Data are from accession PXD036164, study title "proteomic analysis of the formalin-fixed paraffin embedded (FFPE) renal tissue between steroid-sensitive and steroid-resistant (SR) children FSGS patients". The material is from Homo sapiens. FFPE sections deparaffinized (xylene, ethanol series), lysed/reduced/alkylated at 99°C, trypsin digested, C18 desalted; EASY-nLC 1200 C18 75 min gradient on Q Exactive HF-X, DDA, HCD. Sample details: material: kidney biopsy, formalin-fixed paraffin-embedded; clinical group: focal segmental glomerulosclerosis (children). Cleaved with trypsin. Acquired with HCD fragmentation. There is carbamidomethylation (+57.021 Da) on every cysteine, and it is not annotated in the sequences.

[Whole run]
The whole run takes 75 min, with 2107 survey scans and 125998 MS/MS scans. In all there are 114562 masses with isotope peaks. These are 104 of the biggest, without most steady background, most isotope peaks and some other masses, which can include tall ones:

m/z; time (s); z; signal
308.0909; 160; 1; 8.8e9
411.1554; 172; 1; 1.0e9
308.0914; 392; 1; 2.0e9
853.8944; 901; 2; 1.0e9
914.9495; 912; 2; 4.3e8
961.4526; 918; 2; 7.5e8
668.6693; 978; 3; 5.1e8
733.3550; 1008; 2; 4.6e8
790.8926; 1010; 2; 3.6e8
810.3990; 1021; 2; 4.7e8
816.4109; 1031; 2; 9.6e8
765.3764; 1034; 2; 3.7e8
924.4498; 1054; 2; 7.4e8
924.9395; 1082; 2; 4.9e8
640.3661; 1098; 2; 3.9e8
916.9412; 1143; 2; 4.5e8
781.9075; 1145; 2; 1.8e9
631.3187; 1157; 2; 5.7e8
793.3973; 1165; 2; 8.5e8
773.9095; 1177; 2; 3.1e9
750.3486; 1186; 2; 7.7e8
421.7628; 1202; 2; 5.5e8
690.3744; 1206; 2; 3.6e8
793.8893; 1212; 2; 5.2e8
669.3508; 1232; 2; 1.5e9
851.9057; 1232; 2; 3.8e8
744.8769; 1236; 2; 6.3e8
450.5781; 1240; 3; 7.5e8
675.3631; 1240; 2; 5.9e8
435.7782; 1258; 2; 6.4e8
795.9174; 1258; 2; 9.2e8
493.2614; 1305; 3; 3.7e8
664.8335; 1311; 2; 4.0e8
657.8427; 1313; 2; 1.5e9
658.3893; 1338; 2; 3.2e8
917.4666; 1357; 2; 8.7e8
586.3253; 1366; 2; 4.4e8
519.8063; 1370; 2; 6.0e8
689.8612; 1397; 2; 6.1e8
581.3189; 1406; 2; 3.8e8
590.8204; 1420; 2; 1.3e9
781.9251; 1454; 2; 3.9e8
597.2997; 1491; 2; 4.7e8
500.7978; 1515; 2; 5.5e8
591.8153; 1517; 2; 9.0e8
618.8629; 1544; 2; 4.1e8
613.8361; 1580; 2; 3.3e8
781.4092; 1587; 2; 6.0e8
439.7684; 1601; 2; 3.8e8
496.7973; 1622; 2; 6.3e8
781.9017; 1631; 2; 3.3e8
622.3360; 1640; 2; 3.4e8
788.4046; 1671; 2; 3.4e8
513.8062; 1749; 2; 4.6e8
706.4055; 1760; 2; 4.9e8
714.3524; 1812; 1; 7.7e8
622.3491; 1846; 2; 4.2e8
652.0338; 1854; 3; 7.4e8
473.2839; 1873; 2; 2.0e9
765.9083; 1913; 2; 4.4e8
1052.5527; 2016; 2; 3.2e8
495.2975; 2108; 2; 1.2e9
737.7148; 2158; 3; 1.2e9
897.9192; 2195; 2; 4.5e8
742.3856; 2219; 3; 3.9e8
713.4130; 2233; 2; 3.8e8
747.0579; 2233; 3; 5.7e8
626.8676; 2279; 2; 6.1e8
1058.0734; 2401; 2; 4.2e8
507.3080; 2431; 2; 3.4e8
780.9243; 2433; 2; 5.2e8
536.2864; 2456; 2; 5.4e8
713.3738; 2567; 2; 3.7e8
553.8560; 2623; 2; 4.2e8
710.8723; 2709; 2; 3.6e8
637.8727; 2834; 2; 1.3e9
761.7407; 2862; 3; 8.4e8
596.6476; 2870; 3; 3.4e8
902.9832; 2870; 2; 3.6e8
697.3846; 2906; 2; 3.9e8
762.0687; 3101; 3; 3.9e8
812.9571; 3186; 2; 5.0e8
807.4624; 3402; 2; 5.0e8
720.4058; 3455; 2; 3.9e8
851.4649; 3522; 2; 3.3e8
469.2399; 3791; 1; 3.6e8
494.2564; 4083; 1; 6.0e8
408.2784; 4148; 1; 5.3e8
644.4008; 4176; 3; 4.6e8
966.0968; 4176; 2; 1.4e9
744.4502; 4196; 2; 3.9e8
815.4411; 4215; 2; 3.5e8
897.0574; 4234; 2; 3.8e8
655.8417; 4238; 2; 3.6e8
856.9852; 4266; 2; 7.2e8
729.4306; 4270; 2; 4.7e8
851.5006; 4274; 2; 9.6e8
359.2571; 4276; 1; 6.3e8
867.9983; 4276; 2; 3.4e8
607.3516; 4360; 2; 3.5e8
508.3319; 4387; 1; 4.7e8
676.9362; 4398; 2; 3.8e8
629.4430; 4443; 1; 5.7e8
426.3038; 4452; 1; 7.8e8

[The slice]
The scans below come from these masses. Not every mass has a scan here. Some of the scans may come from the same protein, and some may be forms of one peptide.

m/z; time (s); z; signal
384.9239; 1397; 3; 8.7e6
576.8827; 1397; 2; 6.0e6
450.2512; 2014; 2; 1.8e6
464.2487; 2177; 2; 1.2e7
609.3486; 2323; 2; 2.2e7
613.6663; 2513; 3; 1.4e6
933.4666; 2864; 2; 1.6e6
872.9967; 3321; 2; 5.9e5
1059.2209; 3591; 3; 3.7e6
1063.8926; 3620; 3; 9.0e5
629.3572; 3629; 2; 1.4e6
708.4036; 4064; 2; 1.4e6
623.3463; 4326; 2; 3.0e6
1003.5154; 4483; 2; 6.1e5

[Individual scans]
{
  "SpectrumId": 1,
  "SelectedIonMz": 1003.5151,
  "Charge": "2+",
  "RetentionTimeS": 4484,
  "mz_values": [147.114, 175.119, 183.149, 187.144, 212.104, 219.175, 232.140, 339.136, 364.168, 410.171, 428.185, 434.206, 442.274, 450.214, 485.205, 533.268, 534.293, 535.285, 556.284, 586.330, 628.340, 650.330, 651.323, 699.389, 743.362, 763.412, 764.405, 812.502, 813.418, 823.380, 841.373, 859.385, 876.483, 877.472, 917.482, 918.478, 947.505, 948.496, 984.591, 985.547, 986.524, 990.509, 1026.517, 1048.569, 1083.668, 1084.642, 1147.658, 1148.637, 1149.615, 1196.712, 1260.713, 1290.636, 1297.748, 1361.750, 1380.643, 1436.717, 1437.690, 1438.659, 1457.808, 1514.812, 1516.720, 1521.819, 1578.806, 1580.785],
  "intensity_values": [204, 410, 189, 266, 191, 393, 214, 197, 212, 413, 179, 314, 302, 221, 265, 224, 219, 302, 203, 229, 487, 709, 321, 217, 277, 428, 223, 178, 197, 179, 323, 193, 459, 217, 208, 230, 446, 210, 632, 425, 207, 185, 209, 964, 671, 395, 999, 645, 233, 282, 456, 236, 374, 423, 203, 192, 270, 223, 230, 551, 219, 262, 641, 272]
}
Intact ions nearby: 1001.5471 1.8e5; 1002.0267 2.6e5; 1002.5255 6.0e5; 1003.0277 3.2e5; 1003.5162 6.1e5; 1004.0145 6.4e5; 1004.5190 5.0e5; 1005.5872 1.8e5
Peptide call: DGPSAGCTIVTALLSLAM[Oxidation]GR - almost certain, 99%
Assignments: 175.119 [y(1)], 232.140 [y(2)], 339.136 [b(4)-H2O], 410.171 [b(5)-H2O], 428.185 [b(5)], 450.214 [y(4)], 485.205 [b(6)], 586.330 [y(6)-CH4SO], 650.330 [y(6)], 763.412 [y(7)], 812.502 [y(8)-CH4SO], 876.483 [y(8)], 917.482 [y(18)++], 1048.569 [y(10)], 1147.658 [y(11)], 1260.713 [y(12)], 1457.808 [y(14)-CH4SO], 1521.819 [y(14)], 1578.806 [y(15)]

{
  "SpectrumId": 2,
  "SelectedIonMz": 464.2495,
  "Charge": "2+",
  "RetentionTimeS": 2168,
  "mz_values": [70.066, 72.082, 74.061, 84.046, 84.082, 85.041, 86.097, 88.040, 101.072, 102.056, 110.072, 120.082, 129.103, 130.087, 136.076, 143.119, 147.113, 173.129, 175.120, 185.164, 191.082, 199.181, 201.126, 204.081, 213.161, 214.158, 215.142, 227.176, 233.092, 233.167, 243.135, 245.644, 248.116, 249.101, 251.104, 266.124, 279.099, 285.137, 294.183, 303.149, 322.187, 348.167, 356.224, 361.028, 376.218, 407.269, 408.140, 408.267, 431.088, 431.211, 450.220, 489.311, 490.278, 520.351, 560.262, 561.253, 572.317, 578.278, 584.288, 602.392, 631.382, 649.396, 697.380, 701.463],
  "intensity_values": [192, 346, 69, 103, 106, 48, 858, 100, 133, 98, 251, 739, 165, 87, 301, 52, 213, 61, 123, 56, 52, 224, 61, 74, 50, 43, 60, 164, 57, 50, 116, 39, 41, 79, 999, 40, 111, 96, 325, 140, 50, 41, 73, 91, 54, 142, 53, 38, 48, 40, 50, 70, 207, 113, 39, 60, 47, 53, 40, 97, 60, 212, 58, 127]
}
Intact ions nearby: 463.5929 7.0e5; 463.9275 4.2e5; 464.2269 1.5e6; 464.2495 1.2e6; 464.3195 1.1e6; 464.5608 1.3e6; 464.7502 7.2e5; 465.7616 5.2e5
Peptide call: DYEILFK - more likely than not, 70%
Assignments: 84.046 [immonium E-H2O], 84.082 [immonium K-NH3], 86.097 [immonium L/I], 88.040 [a(1)], 102.056 [immonium E], 120.082 [immonium F], 129.103 [y(1)-H2O], 130.087 [y(1)-NH3], 136.076 [immonium Y], 147.113 [y(1)], 199.181 [int(IL-CO)], 215.142 [int(EI-CO)], 227.176 [int(IL)], 243.135 [int(EI)], 251.104 [a(2)], 279.099 [b(2)], 294.183 [y(2)], 407.269 [y(3)], 408.140 [b(3)], 520.351 [y(4)], 631.382 [y(5)-H2O], 649.396 [y(5)]

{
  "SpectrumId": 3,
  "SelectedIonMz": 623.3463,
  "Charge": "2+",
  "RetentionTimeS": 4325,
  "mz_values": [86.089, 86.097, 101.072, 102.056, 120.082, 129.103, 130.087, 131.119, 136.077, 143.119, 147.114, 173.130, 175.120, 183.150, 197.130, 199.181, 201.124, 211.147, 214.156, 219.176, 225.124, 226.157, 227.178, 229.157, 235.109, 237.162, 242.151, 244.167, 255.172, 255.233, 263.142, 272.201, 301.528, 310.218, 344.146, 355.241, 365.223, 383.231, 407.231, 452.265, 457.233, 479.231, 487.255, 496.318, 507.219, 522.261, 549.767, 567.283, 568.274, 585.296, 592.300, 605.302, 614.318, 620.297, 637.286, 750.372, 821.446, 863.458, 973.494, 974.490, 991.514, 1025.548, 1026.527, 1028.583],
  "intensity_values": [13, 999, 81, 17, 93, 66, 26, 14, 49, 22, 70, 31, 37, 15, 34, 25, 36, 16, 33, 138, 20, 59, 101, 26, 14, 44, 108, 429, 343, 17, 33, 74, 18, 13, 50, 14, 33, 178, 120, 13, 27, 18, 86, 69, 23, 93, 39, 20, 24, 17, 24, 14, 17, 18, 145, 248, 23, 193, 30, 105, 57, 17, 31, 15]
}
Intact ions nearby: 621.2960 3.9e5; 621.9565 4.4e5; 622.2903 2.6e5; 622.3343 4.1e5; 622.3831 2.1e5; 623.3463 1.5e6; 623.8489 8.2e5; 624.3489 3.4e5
Peptide call: [Formyl]-IIQLLDDYPK - more likely than not, 80%
Assignments: 86.097 [immonium L/I], 101.072 [immonium Q], 129.103 [y(1)-H2O], 130.087 [y(1)-NH3], 136.077 [immonium Y], 147.114 [y(1)], 214.156 [int(IQ-CO)], 226.157 [y(2)-H2O], 227.178 [a(2)], 237.162 [b(2)-H2O], 242.151 [int(IQ)], 244.167 [y(2)], 255.172 [b(2)], 344.146 [int(LDD)], 355.241 [a(3)], 365.223 [b(3)-H2O], 383.231 [b(3)], 407.231 [y(3)], 457.233 [int(LLDD)], 487.255 [y(8)-H2O++], 496.318 [b(4)], 522.261 [y(4)], 637.286 [y(5)], 750.372 [y(6)], 821.446 [b(7)-H2O], 863.458 [y(7)], 974.490 [y(8)-NH3], 991.514 [y(8)]

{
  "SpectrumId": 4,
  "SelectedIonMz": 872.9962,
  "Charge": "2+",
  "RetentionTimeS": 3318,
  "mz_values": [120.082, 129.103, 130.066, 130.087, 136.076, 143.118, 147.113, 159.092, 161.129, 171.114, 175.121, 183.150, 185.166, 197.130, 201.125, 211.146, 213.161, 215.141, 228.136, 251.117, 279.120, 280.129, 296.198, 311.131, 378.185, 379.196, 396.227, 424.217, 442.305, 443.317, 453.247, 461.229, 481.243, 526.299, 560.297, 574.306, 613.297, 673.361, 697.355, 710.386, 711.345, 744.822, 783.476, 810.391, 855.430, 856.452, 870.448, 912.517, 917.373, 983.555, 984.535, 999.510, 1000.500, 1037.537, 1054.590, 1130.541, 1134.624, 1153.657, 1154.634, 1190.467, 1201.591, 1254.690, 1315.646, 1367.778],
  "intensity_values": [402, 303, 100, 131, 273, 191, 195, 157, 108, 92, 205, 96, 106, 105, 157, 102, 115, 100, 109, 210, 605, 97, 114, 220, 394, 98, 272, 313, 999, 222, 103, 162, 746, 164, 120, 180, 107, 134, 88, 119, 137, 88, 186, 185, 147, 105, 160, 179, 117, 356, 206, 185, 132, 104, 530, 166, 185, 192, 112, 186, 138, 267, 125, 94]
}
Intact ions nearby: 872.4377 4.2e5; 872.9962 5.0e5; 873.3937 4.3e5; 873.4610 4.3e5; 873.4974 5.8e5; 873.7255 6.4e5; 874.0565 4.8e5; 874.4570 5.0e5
Peptide call: unknown

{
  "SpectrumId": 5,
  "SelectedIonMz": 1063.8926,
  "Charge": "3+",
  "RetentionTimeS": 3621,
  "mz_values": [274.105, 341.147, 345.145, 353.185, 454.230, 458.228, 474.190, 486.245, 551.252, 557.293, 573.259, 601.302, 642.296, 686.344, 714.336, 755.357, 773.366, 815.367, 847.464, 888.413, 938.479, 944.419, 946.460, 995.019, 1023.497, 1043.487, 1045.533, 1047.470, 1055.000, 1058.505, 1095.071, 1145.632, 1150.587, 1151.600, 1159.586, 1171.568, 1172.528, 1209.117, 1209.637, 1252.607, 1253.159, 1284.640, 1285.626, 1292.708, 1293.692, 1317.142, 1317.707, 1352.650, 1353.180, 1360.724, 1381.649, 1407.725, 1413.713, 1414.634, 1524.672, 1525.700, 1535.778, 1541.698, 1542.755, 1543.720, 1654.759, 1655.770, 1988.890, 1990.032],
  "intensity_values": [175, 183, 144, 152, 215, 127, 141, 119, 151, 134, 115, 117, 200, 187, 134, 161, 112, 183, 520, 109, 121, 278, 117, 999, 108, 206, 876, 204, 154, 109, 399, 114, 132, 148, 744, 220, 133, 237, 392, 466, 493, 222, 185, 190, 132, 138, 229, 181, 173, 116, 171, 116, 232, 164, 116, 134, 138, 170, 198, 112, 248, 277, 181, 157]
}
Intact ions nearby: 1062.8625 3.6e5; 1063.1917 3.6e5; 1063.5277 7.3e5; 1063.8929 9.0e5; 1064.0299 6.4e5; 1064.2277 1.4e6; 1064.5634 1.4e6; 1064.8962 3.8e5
Peptide call: unknown

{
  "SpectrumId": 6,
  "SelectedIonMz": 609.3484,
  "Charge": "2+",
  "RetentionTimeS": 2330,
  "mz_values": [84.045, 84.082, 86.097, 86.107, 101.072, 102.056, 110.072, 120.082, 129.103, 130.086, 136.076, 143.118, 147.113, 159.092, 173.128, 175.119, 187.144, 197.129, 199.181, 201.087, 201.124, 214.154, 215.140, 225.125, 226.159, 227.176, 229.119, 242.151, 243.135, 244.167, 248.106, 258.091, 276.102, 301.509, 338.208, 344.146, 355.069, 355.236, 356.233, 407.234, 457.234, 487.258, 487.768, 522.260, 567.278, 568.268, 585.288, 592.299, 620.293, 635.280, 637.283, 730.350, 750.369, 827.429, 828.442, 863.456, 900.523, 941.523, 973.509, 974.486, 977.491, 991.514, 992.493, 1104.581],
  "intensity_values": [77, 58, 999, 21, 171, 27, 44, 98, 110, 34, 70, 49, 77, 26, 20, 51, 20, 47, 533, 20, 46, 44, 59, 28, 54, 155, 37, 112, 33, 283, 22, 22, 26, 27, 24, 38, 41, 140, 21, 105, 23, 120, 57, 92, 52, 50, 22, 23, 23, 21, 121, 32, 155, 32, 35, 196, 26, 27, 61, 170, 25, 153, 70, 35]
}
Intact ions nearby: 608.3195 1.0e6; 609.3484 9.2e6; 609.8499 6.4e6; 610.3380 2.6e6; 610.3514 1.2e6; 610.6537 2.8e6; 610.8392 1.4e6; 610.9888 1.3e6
Peptide call: IIQLLDDYPK - almost certain, 99%
Assignments: 84.045 [immonium Q-NH3], 84.082 [immonium K-NH3], 86.097 [immonium L/I], 101.072 [immonium Q], 129.103 [y(1)-H2O], 130.086 [y(1)-NH3], 136.076 [immonium Y], 147.113 [y(1)], 199.181 [a(2)], 201.124 [int(LD-CO)], 214.154 [int(IQ-CO)], 227.176 [b(2)], 229.119 [int(LD)], 242.151 [int(IQ)], 244.167 [y(2)], 338.208 [b(3)-NH3], 344.146 [int(LDD)], 355.236 [b(3)], 407.234 [y(3)], 457.234 [int(LLDD)], 487.258 [y(8)-H2O++], 522.260 [y(4)], 637.283 [y(5)], 750.369 [y(6)], 863.456 [y(7)], 973.509 [y(8)-H2O], 974.486 [y(8)-NH3], 991.514 [y(8)]

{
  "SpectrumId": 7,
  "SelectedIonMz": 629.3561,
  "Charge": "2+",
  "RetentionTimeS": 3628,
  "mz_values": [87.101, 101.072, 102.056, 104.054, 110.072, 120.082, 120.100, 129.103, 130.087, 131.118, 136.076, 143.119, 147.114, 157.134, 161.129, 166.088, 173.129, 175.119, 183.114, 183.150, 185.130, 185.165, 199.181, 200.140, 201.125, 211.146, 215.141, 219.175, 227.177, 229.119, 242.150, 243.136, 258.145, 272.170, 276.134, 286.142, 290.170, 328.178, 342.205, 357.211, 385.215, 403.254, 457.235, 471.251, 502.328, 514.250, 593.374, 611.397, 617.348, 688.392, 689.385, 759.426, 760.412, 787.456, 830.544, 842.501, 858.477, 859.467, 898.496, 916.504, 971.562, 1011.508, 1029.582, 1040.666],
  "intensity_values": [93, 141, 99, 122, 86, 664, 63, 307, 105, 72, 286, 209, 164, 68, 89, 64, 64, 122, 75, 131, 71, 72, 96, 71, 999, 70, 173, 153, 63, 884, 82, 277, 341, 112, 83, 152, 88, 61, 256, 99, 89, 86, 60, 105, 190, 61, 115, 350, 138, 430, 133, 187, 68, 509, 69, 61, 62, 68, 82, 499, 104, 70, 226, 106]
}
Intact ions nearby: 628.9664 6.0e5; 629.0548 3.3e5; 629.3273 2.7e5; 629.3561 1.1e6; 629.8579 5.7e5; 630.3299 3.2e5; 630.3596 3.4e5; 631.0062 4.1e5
Peptide call: DLLEVADVLE[Methyl]K - more likely than not, 80%
Assignments: 102.056 [immonium E], 129.103 [y(1)-H2O], 130.087 [y(1)-NH3], 147.114 [y(1)], 199.181 [int(LL-CO)], 201.125 [a(2)], 215.141 [int(LE-CO)], 227.177 [int(LL)], 229.119 [b(2)], 243.136 [int(LE)], 286.142 [int(VAD)], 290.170 [y(2)], 342.205 [b(3)], 403.254 [y(3)], 471.251 [b(4)], 502.328 [y(4)], 617.348 [y(5)], 688.392 [y(6)], 787.456 [y(7)], 898.496 [y(8)-H2O], 916.504 [y(8)], 1029.582 [y(9)]

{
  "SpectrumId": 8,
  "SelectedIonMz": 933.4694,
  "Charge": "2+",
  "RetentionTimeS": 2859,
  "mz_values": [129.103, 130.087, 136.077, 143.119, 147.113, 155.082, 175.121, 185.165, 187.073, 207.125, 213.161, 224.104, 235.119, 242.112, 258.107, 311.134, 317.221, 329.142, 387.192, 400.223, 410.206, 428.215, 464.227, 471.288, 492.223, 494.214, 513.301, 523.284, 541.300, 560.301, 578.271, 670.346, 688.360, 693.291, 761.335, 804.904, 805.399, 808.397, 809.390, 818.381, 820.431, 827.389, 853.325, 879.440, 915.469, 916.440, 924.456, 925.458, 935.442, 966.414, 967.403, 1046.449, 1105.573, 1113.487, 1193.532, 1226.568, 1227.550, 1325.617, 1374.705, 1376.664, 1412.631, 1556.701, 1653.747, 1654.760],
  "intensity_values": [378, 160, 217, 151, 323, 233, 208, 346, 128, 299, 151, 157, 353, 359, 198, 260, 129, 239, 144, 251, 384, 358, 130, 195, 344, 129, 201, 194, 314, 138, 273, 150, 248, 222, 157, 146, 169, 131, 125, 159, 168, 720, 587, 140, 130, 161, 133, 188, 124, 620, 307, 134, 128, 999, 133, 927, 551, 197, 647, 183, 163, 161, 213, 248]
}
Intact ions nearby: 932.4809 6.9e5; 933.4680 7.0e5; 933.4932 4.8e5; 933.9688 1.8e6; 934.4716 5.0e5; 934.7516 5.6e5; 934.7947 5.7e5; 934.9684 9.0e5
Peptide call: [Formyl]-SAAPHPGDIGDFINEGLK - about even, 55%; or S[Formyl]AAPHPGDIGDFINEGLK - less likely, 20%
Assignments (first sequence): 129.103 [y(1)-H2O], 130.087 [y(1)-NH3], 147.113 [y(1)], 187.073 [b(2)], 258.107 [b(3)], 317.221 [y(3)], 464.227 [a(5)], 492.223 [b(5)], 560.301 [y(5)], 761.335 [b(8)], 804.904 [y(15)++], 805.399 [y(15)++ 13C], 924.456 [prec-H2O++], 1046.449 [b(11)], 1105.573 [y(10)], 1193.532 [b(12)], 1374.705 [y(13)]

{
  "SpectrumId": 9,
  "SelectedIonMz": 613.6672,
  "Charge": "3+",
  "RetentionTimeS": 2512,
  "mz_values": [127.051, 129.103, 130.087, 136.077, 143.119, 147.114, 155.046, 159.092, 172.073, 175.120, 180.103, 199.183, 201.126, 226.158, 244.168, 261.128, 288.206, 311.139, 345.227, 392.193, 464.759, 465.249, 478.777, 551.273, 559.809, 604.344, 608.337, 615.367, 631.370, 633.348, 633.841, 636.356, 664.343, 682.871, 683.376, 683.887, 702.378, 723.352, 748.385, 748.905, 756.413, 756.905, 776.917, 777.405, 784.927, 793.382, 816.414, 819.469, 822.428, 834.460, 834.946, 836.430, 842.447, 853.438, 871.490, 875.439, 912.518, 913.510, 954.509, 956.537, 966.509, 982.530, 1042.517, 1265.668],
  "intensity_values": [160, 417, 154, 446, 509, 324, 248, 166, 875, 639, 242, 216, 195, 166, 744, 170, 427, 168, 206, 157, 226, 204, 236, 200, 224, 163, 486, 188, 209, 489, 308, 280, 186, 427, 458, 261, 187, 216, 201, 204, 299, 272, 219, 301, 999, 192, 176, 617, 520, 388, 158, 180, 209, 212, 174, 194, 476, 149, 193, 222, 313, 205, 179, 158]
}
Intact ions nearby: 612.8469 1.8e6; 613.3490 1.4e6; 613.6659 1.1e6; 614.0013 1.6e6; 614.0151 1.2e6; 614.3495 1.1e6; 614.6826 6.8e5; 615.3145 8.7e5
Peptide call: GNVGFVFTK[Methyl]EDLTEIR - more likely than not, 80%
Assignments: 155.046 [b(2)-NH3], 172.073 [b(2)], 175.120 [y(1)], 288.206 [y(2)], 311.139 [b(4)-NH3], 559.809 [y(9)++], 631.370 [y(5)], 633.348 [y(10)++], 682.871 [y(11)++], 683.376 [y(11)++ 13C], 756.413 [y(12)++], 784.927 [y(13)++], 822.428 [b(8)], 834.460 [y(14)++], 875.439 [y(7)], 1265.668 [y(10)]

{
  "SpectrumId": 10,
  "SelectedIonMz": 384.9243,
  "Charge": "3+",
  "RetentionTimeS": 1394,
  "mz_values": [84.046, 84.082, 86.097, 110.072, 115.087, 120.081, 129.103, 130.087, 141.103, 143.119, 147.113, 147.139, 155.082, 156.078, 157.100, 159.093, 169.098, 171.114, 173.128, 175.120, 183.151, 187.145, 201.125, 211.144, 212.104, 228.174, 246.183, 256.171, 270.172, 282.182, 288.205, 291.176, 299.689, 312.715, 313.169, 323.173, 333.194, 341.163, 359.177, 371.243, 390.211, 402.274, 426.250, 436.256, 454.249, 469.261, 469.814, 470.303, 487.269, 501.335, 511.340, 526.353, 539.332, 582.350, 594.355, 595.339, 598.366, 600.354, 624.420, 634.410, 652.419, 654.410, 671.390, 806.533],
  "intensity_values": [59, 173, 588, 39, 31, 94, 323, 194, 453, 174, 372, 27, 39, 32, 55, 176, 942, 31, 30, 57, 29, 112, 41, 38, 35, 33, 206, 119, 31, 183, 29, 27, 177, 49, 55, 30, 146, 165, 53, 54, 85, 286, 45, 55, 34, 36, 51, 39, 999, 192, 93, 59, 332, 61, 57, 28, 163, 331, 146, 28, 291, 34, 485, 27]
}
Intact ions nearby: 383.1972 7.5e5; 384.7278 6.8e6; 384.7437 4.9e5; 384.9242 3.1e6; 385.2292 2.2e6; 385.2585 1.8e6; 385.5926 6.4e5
Peptide call: TLRPALVGVVK - almost certain, 99%
Assignments: 84.082 [immonium K-NH3], 86.097 [immonium L/I], 129.103 [y(1)-H2O], 130.087 [y(1)-NH3], 147.113 [y(1)], 173.128 [y(3)++], 187.145 [a(2)], 228.174 [y(2)-H2O], 246.183 [y(2)], 270.172 [b(5)++], 282.182 [int(PAL)], 371.243 [b(3)], 402.274 [y(4)], 469.814 [y(9)++], 511.340 [a(5)], 526.353 [y(10)++], 539.332 [b(5)], 624.420 [a(6)], 634.410 [b(6)-H2O], 652.419 [b(6)]

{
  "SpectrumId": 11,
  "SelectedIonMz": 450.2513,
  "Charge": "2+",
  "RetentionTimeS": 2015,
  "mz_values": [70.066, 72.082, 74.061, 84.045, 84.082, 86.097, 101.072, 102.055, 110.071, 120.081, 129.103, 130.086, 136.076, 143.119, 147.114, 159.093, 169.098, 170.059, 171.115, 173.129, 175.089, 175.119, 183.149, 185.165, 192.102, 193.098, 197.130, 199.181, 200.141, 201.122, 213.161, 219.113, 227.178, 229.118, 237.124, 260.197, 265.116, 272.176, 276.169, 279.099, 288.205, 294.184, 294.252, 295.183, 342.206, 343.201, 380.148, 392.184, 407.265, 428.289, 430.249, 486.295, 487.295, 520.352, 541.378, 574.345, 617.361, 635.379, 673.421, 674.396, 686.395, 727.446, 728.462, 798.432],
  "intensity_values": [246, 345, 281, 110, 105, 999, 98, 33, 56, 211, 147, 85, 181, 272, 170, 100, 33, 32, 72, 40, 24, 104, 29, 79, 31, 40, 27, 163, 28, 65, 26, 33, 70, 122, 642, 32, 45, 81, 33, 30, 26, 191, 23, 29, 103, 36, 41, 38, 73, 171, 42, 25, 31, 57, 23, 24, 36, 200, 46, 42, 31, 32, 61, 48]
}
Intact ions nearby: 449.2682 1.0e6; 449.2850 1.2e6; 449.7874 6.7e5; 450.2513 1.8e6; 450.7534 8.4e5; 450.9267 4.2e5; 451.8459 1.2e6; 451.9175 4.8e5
Peptide call: TYDLLFK - almost certain, 99%
Assignments: 74.061 [a(1)], 84.082 [immonium K-NH3], 86.097 [immonium L/I], 120.081 [immonium F], 129.103 [y(1)-H2O], 130.086 [y(1)-NH3], 136.076 [immonium Y], 147.114 [y(1)], 199.181 [int(LL-CO)], 227.178 [int(LL)], 229.118 [int(DL)], 237.124 [a(2)], 265.116 [b(2)], 279.099 [int(YD)], 294.184 [y(2)], 342.206 [int(DLL)], 380.148 [b(3)], 392.184 [int(YDL)], 407.265 [y(3)], 520.352 [y(4)], 617.361 [y(5)-H2O], 635.379 [y(5)], 798.432 [y(6)]

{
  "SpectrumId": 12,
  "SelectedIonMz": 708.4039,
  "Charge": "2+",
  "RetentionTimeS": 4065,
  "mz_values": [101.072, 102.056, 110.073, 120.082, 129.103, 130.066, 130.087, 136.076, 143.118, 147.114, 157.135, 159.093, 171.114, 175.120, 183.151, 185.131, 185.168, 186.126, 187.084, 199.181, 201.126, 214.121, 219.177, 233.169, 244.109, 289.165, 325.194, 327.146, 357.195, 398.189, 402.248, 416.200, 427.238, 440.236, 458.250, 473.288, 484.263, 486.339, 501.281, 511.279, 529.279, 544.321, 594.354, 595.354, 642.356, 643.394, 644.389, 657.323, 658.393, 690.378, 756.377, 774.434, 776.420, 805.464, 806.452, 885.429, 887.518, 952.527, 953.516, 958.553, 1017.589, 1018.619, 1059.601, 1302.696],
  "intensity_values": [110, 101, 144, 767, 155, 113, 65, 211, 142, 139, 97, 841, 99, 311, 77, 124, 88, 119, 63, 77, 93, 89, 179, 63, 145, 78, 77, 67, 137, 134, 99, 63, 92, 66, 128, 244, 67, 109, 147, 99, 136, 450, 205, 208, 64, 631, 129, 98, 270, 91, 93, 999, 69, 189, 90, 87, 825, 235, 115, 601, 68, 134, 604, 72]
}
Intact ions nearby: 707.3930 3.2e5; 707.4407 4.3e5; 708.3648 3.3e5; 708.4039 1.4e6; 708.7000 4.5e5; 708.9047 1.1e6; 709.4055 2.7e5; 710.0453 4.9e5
Peptide call: LGWTALMVAAINR - almost certain, 99%
Assignments: 143.118 [a(2)], 157.135 [int(AL-CO)], 159.093 [immonium W], 171.114 [b(2)], 175.120 [y(1)], 185.131 [int(AL)], 244.109 [int(GW)], 289.165 [y(2)], 357.195 [b(3)], 402.248 [y(3)], 440.236 [b(4)-H2O], 458.250 [b(4)], 473.288 [y(4)], 501.281 [a(5)], 511.279 [b(5)-H2O], 529.279 [b(5)], 544.321 [y(5)], 642.356 [b(6)], 643.394 [y(6)], 774.434 [y(7)], 887.518 [y(8)], 958.553 [y(9)], 1059.601 [y(10)], 1302.696 [y(12)]

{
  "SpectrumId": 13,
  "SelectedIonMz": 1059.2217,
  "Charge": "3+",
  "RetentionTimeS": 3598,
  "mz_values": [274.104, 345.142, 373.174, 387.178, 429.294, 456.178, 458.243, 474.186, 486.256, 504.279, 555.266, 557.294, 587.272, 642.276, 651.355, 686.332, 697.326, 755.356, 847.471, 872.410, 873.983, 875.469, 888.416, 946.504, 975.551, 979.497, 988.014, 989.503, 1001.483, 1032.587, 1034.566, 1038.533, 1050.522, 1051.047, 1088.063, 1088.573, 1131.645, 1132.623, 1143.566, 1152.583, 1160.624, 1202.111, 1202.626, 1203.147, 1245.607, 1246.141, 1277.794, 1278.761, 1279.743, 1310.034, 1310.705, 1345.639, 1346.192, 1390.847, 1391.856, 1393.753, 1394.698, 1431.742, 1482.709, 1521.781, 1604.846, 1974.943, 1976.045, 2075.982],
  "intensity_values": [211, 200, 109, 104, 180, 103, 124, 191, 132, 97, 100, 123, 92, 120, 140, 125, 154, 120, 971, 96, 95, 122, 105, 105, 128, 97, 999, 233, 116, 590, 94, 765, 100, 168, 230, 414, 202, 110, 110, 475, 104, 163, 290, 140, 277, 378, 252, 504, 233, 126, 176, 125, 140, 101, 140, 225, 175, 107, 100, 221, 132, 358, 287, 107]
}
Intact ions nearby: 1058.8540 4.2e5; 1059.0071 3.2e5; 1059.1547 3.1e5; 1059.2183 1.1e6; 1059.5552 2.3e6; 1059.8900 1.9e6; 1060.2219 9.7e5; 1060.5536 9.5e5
Peptide call: IVSGEAESVEVTPENLQDFVGKPVFTVER - almost certain, 99%
Assignments: 274.104 [int(SGE)], 345.142 [int(SGEA)], 486.256 [b(5)], 504.279 [y(4)], 557.294 [b(6)], 651.355 [y(5)], 686.332 [b(7)], 755.356 [b(8)-H2O], 847.471 [y(7)], 975.551 [y(8)], 979.497 [y(17)-NH3++], 988.014 [y(17)++], 1001.483 [b(10)], 1032.587 [y(9)], 1038.533 [y(18)++], 1088.063 [y(19)++], 1088.573 [y(19)++ 13C], 1131.645 [y(10)], 1152.583 [y(20)++], 1202.111 [y(21)++], 1393.753 [y(12)], 1521.781 [y(13)]

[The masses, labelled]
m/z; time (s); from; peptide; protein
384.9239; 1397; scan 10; TLRPALVGVVK; GRPEL1
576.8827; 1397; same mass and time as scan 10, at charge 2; TLRPALVGVVK; GRPEL1
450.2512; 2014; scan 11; TYDLLFK; RAB10
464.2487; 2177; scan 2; DYEILFK (uncertain); GGH, if the peptide is right
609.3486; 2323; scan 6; IIQLLDDYPK; RPLP0 (or a close relative)
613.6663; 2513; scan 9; GNVGFVFTK[Methyl]EDLTEIR (uncertain); RPLP0 (or a close relative), if the peptide is right
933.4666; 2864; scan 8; [Formyl]-SAAPHPGDIGDFINEGLK (uncertain); CDH2, if the peptide is right
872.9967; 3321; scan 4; no label; -
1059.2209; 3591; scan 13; IVSGEAESVEVTPENLQDFVGKPVFTVER; LONP1
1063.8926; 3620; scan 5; no label; -
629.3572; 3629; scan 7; DLLEVADVLE[Methyl]K (uncertain); GRPEL1, if the peptide is right
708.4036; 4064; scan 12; LGWTALMVAAINR; CLPB
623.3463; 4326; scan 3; [Formyl]-IIQLLDDYPK (uncertain); RPLP0 (or a close relative), if the peptide is right
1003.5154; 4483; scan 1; DGPSAGCTIVTALLSLAM[Oxidation]GR; LONP1

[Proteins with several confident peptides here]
- Scans 1 and 13: 2 peptides of Lon protease homolog, mitochondrial (LONP1, P36776). These scans cover residues 727-755 and 852-871 of its 959 residues.